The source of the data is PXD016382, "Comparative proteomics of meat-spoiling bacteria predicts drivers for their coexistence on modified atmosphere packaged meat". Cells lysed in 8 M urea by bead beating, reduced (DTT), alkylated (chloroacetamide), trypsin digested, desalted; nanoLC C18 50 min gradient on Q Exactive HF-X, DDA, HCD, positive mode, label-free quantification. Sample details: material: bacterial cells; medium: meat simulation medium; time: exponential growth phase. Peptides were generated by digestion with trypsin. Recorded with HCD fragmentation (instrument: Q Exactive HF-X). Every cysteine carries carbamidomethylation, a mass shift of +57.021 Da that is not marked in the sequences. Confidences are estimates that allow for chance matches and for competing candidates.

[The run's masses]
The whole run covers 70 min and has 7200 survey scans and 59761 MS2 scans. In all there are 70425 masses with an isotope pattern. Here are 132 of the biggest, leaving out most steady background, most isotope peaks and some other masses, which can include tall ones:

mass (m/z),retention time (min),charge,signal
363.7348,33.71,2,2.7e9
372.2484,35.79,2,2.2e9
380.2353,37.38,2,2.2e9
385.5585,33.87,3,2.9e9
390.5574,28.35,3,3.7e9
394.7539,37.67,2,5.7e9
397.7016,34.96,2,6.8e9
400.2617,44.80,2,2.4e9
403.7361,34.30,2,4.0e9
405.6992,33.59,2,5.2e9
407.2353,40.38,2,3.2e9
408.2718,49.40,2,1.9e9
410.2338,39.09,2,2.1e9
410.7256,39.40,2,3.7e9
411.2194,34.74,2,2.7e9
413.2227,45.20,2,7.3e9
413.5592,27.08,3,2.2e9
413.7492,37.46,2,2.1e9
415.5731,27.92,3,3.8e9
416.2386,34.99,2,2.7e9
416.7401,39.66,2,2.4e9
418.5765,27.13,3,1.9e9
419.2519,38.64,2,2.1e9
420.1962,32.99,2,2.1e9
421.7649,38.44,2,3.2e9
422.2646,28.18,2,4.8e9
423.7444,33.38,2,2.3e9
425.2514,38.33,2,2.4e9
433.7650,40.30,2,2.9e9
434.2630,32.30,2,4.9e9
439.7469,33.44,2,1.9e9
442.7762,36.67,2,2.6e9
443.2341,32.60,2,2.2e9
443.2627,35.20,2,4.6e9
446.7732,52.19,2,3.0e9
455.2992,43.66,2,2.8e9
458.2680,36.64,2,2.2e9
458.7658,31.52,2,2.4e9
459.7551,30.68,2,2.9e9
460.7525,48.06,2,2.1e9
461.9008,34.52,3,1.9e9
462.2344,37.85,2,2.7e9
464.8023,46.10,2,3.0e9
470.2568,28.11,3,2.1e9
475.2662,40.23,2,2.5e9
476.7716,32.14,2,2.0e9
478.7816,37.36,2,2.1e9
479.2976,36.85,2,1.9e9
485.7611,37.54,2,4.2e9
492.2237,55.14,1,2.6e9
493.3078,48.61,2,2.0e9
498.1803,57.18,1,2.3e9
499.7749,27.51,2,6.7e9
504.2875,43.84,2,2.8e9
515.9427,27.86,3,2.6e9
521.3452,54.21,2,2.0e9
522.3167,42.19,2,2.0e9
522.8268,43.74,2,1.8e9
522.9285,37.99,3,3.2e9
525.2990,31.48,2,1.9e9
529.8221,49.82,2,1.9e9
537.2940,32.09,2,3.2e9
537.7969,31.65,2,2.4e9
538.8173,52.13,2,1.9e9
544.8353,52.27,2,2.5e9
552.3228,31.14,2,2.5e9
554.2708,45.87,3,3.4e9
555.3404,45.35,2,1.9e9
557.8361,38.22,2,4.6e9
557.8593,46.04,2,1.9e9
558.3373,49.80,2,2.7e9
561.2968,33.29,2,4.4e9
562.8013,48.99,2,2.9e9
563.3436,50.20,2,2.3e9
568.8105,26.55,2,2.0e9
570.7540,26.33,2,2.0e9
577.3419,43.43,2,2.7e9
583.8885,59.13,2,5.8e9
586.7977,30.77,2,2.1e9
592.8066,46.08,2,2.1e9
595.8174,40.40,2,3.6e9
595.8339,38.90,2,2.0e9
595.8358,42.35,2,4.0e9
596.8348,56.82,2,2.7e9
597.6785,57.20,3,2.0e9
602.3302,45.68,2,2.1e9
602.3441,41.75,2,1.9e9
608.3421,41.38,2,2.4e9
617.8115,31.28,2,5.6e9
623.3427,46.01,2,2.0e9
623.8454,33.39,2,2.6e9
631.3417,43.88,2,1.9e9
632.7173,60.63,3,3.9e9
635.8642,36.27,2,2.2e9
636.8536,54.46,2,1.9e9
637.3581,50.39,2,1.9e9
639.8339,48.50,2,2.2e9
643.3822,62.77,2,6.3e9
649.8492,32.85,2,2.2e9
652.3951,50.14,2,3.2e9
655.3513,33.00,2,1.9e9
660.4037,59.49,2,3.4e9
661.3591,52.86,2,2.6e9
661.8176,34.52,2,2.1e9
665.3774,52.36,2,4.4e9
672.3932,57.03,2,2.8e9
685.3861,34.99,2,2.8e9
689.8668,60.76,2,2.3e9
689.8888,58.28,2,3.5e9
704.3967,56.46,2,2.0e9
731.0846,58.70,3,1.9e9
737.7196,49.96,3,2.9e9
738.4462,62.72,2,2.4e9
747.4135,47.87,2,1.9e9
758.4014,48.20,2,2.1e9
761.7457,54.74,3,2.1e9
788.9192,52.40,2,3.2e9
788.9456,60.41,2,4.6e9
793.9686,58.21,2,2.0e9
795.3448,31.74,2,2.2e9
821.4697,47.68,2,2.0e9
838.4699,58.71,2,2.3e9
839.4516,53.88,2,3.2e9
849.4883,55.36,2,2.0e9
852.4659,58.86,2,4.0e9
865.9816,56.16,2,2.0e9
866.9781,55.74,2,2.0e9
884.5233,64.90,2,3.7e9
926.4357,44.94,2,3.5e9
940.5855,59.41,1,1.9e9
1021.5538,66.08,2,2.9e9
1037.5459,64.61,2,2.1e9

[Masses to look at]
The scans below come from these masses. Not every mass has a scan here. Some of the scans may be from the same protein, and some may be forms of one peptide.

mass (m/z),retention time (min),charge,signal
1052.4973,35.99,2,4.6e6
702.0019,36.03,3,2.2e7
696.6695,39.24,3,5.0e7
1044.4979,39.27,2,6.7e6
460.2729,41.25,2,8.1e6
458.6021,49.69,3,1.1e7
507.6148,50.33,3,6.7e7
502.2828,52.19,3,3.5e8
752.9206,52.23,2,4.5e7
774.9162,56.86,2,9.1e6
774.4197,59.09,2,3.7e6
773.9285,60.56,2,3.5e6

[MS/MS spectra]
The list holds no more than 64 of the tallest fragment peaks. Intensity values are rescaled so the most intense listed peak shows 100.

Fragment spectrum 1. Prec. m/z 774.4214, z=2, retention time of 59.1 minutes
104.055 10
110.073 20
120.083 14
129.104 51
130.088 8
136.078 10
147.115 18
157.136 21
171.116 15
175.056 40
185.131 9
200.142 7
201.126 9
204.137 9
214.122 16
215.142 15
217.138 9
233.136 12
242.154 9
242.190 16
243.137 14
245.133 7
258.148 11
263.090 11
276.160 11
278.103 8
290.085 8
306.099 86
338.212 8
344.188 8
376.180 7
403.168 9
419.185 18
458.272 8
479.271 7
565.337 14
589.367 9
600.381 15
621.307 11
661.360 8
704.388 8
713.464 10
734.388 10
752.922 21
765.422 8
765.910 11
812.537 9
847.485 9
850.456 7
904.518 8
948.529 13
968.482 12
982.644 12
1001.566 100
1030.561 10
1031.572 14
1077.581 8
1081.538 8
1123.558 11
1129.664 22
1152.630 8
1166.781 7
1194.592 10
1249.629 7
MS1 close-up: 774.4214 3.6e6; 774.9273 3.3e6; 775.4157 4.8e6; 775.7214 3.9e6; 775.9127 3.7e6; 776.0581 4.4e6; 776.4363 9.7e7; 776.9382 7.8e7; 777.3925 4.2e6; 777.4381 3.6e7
What each peak is: y1 +K (147.115), y2 +E (276.160), y5 +SLL (589.367), y6 +D (704.388), y8 +SI (904.518), y9 +P (1001.566), y10 +K (1129.664), y10(2+) (565.337), b1 +(carb)-M (175.056), b2 +M (306.099), b3 +I (419.185), y1-18 (129.104), y1-17 (130.088), y2-18 (258.148), y6-17(2+) (344.188), a2 (278.103), p-18(2+) (765.422), p-17(2+) (765.910), imm(M) (104.055)
Shortlist: {"(carb)-MMIKPSIDSLLEK": "90%"}

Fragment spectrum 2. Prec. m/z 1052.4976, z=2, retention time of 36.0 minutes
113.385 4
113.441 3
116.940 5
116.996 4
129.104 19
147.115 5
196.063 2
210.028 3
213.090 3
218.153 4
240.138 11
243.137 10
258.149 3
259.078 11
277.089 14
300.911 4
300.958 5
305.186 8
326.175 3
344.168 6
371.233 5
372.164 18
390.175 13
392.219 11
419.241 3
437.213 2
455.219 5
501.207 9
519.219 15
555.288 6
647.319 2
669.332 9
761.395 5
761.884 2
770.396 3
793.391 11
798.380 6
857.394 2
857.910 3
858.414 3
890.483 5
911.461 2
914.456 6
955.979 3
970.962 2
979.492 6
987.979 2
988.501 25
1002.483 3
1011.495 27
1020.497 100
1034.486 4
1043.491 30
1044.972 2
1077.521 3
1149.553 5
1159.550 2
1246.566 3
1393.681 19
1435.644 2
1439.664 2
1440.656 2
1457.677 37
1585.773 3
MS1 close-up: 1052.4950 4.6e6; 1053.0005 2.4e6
What each peak is: y1 +K (147.115), y2 +A (218.153), y3 +S (305.186), y4 +S (392.219), y5 +Y (555.288), y6 +N (669.332), y7 +E (798.380), y8 +L (911.461), y10 +M(ox)T (1159.550), y13 +PNS (1457.677), y14 +K (1585.773), y14(2+) (793.391), y15(2+) +E (857.910), y16(2+) +L (914.456), y17(2+) +M(ox) (987.979), b2 +EM(ox) (277.089), b3 +L (390.175), b4 +E (519.219), b5 +K (647.319), b7 +PN (858.414), y1-18 (129.104), y13-64 (1393.681), y13-18 (1439.664), y13-17 (1440.656), y14-64(2+) (761.395), y17-64(2+) (955.979), b2-64 (213.090), b2-18 (259.078), b3-64 (326.175), b3-18 (372.164), b4-64 (455.219), b4-18 (501.207), p-64(2+) (1020.497), p-18(2+) (1043.491), int. EK-18 (240.138), int. LE (243.137), int. EK (258.149), int. LEK (371.233)
Shortlist: {"EM(ox)LEKPNSM(ox)TLENYSSAK": "99%"}

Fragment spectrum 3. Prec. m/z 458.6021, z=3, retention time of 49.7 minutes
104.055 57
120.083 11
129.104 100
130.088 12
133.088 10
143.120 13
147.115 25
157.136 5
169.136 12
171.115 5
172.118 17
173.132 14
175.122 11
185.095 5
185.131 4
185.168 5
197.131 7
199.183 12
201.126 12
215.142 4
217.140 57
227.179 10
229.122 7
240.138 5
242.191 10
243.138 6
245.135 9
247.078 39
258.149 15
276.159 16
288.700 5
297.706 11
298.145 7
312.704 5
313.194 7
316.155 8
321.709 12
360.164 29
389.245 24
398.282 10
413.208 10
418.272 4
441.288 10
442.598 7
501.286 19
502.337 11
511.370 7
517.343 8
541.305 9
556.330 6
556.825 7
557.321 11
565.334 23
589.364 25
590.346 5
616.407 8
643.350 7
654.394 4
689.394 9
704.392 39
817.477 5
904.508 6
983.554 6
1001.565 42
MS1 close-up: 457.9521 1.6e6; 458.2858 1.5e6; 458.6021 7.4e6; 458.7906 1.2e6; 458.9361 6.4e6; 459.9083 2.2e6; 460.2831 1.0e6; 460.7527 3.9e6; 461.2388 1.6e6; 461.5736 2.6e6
Against scan 1, this peptide measures about 174.04 Da lighter. Recurring here: scan 1's y1, y2, y5, y6, y8, y9 and y10(2+). Shifted by that mass: that scan's b3 to 245.135 (b2 here).
What each peak is: y1 +K (147.115), y2 +E (276.159), y3 +L (389.245), y5 +SL (589.364), y6 +D (704.392), y7 +I (817.477), y8 +S (904.508), y9 +P (1001.565), y9(2+) (501.286), y10(2+) +K (565.334), b2 +MI (245.135), b5 +KPS (557.321), y1-18 (129.104), y1-17 (130.088), y2-18 (258.149), y9-18 (983.554), y10-18(2+) (556.330), y10-17(2+) (556.825), b10-17(2+) (541.305), a2 (217.140), int. SI-28 (173.132), int. PS (185.095), int. LL-28 (199.183), int. SI (201.126), int. LE-28 (215.142), int. LL (227.179), int. ID (229.122), int. IK (242.191), int. LE (243.138), int. SID-18 (298.145), int. SID (316.155), int. PSID (413.208), imm(M) (104.055)
Shortlist: {"MIKPSIDSLLEK": "99%"}

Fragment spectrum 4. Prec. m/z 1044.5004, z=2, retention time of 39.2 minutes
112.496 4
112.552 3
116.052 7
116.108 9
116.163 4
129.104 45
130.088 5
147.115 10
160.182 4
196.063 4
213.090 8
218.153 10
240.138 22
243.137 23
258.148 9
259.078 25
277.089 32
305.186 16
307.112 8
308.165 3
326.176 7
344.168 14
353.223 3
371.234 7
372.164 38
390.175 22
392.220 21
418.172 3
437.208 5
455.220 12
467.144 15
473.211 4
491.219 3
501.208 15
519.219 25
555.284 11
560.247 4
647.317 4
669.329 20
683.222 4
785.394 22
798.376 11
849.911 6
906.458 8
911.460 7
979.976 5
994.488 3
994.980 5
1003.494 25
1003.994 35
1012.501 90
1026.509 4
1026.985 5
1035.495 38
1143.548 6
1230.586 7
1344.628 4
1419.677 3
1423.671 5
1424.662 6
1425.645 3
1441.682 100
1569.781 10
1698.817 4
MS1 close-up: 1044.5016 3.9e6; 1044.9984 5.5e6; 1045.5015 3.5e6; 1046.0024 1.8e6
Compared with scan 2, the neutral mass is about 15.99 Da lighter. Recurring here: scan 2's y1, y2, y3, y4, y5, y6, y7 and y8. Shifted by that mass, divided by the ion's charge: scan 2's y10 to 1143.548, y13 to 1441.682, y14 to 1569.781, y14(2+) to 785.394, y15(2+) to 849.911.
What each peak is: y1 +K (147.115), y2 +A (218.153), y3 +S (305.186), y4 +S (392.220), y5 +Y (555.284), y6 +N (669.329), y7 +E (798.376), y8 +L (911.460), y9 +T (1012.501), y10 +M (1143.548), y11 +S (1230.586), y12 +N (1344.628), y13 +P (1441.682), y14 +K (1569.781), y14(2+) (785.394), y15 +E (1698.817), y15(2+) (849.911), y16(2+) +L (906.458), y17(2+) +M(ox) (979.976), b2 +EM(ox) (277.089), b3 +L (390.175), b4 +E (519.219), b5 +K (647.317), b12 (1419.677), y1-18 (129.104), y1-17 (130.088), y13-18 (1423.671), y13-17 (1424.662), b2-64 (213.090), b2-18 (259.078), b3-64 (326.176), b3-18 (372.164), b4-64 (455.220), b4-18 (501.208), p-18(2+) (1035.495), int. EK-18 (240.138), int. LE (243.137), int. EK (258.148), int. LEK-18 (353.223), int. LEK (371.234)
Shortlist: {"EM(ox)LEKPNSMTLENYSSAK": "99%"}

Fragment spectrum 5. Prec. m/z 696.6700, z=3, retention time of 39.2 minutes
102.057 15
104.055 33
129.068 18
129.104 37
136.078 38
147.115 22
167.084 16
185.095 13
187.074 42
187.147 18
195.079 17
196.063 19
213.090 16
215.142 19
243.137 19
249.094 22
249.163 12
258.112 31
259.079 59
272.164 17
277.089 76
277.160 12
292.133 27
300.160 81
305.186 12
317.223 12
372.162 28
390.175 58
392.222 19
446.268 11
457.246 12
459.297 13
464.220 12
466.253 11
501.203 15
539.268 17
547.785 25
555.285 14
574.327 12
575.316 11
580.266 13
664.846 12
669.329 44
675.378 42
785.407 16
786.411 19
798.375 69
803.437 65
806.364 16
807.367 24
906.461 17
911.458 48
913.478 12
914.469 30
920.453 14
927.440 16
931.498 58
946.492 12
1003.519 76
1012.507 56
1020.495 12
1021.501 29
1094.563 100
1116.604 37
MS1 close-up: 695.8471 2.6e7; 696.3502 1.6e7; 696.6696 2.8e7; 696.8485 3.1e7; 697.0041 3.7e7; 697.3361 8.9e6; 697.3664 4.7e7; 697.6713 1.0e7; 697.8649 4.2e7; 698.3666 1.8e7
Same neutral mass as scan 4, at another charge and at about the same time. Shared peaks include that scan's y3, y4, y5, y6, y7, y8, y9 and y16(2+).
What each peak is: y1 +K (147.115), y3 +SA (305.186), y4 +S (392.222), y5 +Y (555.285), y6 +N (669.329), y7 +E (798.375), y8 +L (911.458), y9 +T (1012.507), y16(2+) (906.461), b2 +EM(ox) (277.089), b3 +L (390.175), y1-18 (129.104), b2-64 (213.090), b2-18 (259.079), b3-18 (372.162), b8-18 (927.440), b8-18(2+) (464.220), b10-18(2+) (580.266), a1 (102.057), a2 (249.094), imm(M) (104.055), imm(Y) (136.078)
Shortlist: {"EM(ox)LEKPNSMTLENYSSAK": "99%"}

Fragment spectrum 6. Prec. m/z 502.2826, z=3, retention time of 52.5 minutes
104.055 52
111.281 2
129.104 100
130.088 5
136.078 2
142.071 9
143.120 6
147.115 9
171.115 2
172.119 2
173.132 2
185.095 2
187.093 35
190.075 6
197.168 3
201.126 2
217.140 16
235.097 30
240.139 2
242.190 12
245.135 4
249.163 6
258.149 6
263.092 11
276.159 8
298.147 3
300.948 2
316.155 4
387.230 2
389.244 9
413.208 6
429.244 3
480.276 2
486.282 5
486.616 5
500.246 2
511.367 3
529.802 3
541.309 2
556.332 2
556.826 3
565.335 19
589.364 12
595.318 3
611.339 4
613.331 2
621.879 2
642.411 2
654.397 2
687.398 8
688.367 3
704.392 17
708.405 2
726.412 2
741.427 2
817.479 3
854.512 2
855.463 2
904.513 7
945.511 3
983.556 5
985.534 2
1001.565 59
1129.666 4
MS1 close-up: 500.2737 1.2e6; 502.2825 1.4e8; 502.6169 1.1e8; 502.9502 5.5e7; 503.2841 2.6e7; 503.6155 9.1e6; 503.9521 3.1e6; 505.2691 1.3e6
Relative to scan 1, this peptide measures about 43.00 Da lighter. The peaks in common include that scan's y1, y2, y5, y6, y8, y9, y10 and y10(2+). Shifted by that mass: scan 1's b2 to 263.092.
What each peak is: y1 +K (147.115), y2 +E (276.159), y3 +L (389.244), y5 +SL (589.364), y6 +D (704.392), y7 +I (817.479), y8 +S (904.513), y9 +P (1001.565), y10 +K (1129.666), y10(2+) (565.335), y11(2+) +I (621.879), y12(2+) +M (687.398), b2 +MM (263.092), b6 (688.367), y1-18 (129.104), y1-17 (130.088), y2-18 (258.149), y9-18 (983.556), y10-18(2+) (556.332), y10-17(2+) (556.826), a2 (235.097), int. SI-28 (173.132), int. PS (185.095), int. SI (201.126), int. MI-28 (217.140), int. IK (242.190), int. MI (245.135), int. SID (316.155), int. PSID (413.208), int. IDSL (429.244), int. PSIDS (500.246), int. PSIDSL (613.331), imm(M) (104.055)
Shortlist: {"MMIKPSIDSLLEK": "99%"}

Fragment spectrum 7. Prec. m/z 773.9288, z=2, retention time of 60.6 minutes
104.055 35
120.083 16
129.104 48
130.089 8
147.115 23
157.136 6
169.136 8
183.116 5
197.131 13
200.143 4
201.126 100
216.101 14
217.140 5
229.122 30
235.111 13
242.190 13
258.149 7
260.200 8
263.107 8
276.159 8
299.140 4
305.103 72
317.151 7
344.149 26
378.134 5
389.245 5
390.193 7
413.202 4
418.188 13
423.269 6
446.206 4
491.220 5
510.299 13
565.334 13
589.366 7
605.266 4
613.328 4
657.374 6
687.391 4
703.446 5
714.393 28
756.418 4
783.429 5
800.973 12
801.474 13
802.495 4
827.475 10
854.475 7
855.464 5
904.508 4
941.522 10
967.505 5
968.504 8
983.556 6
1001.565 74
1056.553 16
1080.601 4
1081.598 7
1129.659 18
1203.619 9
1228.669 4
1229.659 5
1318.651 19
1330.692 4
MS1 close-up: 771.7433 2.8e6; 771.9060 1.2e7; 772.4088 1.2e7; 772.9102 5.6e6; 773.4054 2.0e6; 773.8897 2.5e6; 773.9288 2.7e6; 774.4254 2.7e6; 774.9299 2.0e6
Compared with scan 6, the neutral mass is about 42.02 Da heavier. The peaks in common include scan 6's y2, y3, y5, y8, y9, y10, y10(2+) and y12(2+). Shifted by that mass: that scan's b2 to 305.103.
What each peak is: y1 +K (147.115), y2 +E (276.159), y3 +L (389.245), y5 +SL (589.366), y8 +SID (904.508), y9 +P (1001.565), y10 +K (1129.659), y10(2+) (565.334), y12(2+) +MI (687.391), b2 +(ac)-MM (305.103), b3 +I (418.188), y1-18 (129.104), y1-17 (130.089), y2-18 (258.149), y9-18 (983.556), a3 (390.193), int. PSIDSL (613.328), imm(M) (104.055)
Shortlist: {"(ac)-MMIKPSIDSLLEK": "99%"}

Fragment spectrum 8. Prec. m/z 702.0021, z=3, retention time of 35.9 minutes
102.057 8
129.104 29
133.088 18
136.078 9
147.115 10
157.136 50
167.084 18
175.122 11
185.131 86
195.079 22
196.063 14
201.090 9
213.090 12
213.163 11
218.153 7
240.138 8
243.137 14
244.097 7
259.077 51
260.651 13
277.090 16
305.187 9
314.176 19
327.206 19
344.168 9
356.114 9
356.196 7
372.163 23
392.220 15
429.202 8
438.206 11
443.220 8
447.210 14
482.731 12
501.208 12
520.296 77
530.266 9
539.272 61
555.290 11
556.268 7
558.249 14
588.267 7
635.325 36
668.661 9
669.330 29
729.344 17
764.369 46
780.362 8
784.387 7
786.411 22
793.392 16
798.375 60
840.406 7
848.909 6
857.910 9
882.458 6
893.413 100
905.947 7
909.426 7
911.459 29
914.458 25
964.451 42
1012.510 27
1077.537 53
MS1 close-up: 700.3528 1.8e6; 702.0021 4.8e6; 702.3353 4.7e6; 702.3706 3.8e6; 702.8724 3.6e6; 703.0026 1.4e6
The same neutral mass as scan 2, at another charge and at about the same time. The peaks in common include scan 2's y4, y5, y6, y7, y8, y14(2+), y15(2+) and y16(2+).
What each peak is: y1 +K (147.115), y2 +A (218.153), y3 +S (305.187), y4 +S (392.220), y5 +Y (555.290), y6 +N (669.330), y7 +E (798.375), y8 +L (911.459), y9 +T (1012.510), y13(2+) (729.344), y14(2+) +K (793.392), y15(2+) +E (857.910), y16(2+) +L (914.458), b2 +EM(ox) (277.090), y1-18 (129.104), y7-18 (780.362), y14-18(2+) (784.387), y15-18(2+) (848.909), y16-64(2+) (882.458), y16-17(2+) (905.947), b2-64 (213.090), b2-18 (259.077), b3-18 (372.163), b4-18 (501.208), b7-18 (840.406), b10-18(2+) (588.267), a1 (102.057), imm(Y) (136.078)
Shortlist: {"EM(ox)LEKPNSM(ox)TLENYSSAK": "99%"}

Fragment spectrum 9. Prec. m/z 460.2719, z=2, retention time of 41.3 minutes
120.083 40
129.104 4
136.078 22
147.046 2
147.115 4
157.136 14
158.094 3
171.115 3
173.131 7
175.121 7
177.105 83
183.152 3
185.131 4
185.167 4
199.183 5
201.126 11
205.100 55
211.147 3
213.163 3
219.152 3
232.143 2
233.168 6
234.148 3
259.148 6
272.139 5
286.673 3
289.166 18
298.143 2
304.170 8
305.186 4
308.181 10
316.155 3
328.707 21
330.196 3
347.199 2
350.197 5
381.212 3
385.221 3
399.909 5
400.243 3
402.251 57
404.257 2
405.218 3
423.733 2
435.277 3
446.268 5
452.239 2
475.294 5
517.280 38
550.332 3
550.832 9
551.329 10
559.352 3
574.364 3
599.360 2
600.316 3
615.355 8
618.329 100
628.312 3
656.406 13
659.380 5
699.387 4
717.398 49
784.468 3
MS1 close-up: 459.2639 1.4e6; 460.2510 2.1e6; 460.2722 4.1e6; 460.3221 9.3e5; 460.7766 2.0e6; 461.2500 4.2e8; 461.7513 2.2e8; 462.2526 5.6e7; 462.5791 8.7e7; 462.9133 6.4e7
What each peak is: y1 +K (147.115), y2 +S (234.148), y3 +A (305.186), y4 +V (404.257), y5 +A (475.294), y6 +V (574.364), b6 (615.355), y1-18 (129.104), a2 (205.100), imm(Y) (136.078)
Shortlist: {"YS(-h2o)LVAVASK": "40%", "none of these": "60%"}

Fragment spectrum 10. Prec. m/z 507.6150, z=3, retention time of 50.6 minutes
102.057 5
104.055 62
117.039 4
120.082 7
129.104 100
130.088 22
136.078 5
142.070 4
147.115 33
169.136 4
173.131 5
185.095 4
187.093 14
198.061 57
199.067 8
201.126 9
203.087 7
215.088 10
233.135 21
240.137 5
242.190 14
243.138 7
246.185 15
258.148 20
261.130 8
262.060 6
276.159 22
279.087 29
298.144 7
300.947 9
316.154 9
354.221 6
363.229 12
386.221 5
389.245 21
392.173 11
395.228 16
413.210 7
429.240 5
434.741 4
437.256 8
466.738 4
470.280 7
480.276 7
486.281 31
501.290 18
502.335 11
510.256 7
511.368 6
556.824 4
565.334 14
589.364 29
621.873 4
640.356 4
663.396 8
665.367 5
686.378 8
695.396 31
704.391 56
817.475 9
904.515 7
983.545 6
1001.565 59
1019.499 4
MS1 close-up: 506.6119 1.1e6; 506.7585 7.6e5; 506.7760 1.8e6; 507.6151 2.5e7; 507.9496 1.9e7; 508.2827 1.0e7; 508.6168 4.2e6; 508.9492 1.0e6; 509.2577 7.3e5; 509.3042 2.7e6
Relative to scan 6, the neutral mass is about 16.00 Da heavier. The peaks in common include scan 6's y3, y5, y6, y7, y8, y9, y10(2+) and y11(2+). Moved by the same mass, divided by the ion's charge: scan 6's b2 to 279.087, y12(2+) to 695.396.
What each peak is: y1 +K (147.115), y2 +E (276.159), y3 +L (389.245), y4 +L (502.335), y5 +S (589.364), y6 +D (704.391), y7 +I (817.475), y8 +S (904.515), y9 +P (1001.565), y9(2+) (501.290), y10(2+) +K (565.334), y11(2+) +I (621.873), y12(2+) +M(ox) (695.396), b2 +MM(ox) (279.087), b3 +I (392.173), b8(2+) (466.738), b9 +S (1019.499), b9(2+) (510.256), y1-18 (129.104), y1-17 (130.088), y2-18 (258.148), y6-18 (686.378), y9-18 (983.545), y10-17(2+) (556.824), y12-64(2+) (663.396), b2-64 (215.088), b6-64 (640.356), p-64(3+) (486.281), int. SI-28 (173.131), int. PS (185.095), int. SI (201.126), int. M(ox)I-28 (233.135), int. IK (242.190), int. LE (243.138), int. M(ox)I (261.130), int. SID-18 (298.144), int. SID (316.154), int. PSID (413.210), int. IDSL (429.240), imm(E) (102.057), imm(M) (104.055)
Shortlist: {"MM(ox)IKPSIDSLLEK": "90%", "M(ox)MIKPSIDSLLEK": "5%"}

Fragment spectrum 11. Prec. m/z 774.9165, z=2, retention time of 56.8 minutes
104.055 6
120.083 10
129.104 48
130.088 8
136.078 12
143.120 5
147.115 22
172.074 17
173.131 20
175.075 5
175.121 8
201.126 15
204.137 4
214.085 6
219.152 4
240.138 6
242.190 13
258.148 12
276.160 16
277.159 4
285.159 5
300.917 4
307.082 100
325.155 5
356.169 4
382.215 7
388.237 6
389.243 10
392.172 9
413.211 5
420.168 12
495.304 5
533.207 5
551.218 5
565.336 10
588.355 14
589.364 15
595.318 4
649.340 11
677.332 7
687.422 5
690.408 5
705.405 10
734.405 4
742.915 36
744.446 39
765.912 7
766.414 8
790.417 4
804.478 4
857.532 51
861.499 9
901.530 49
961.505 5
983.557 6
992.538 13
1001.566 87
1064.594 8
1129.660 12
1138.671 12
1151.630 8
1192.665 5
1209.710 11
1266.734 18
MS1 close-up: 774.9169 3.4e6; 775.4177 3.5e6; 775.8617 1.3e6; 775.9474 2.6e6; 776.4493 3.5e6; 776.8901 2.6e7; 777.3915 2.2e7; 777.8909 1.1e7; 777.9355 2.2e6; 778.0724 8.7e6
Relative to scan 10, this peptide measures about 28.00 Da heavier. Recurring here: scan 10's y1, y2, y3, y5, y9 and y10(2+). Moved by the same mass: scan 10's b2 to 307.082, b3 to 420.168.
What each peak is: y1 +K (147.115), y2 +E (276.160), y3 +L (389.243), y5 +SL (589.364), y9 (1001.566), y10 +K (1129.660), y10(2+) (565.336), b2 +(fo)-MM(ox) (307.082), b3 +I (420.168), y1-18 (129.104), y1-17 (130.088), y2-18 (258.148), y9-18 (983.557), b3-64 (356.169), a3 (392.172), p-64(2+) (742.915), p-18(2+) (765.912), int. PSID (413.211), imm(M) (104.055), p-18(2+)+i (766.414)
Shortlist: {"(fo)-MM(ox)IKPSIDSLLEK": "50%", "(fo)-M(ox)MIKPSIDSLLEK": "35%"}

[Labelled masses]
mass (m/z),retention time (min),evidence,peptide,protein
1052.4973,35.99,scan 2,EM(ox)LEKPNSM(ox)TLENYSSAK,rpoZ
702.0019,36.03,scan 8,EM(ox)LEKPNSM(ox)TLENYSSAK,rpoZ
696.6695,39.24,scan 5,EM(ox)LEKPNSMTLENYSSAK,rpoZ
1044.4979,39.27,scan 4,EM(ox)LEKPNSMTLENYSSAK,rpoZ
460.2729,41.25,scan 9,YS(-h2o)LVAVASK (only a guess),"rpoZ, if the peptide is right"
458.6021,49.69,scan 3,MIKPSIDSLLEK,rpoZ
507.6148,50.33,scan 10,MM(ox)IKPSIDSLLEK (site uncertain),rpoZ
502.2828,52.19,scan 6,MMIKPSIDSLLEK,rpoZ
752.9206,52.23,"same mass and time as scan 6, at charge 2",MMIKPSIDSLLEK,rpoZ
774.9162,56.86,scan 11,(fo)-MM(ox)IKPSIDSLLEK (site uncertain),rpoZ
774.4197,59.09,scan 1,(carb)-MMIKPSIDSLLEK,rpoZ
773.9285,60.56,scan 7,(ac)-MMIKPSIDSLLEK,rpoZ

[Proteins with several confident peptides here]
- Scans 1, 2, 3, 4, 5, 6, 7, 8, 10 and 11: 3 peptides of DNA-directed RNA polymerase subunit omega (rpoZ, A0A291KIU7). These scans cover residues 1-13 and 30-47 of its 71 residues. Scan 9 may belong here too.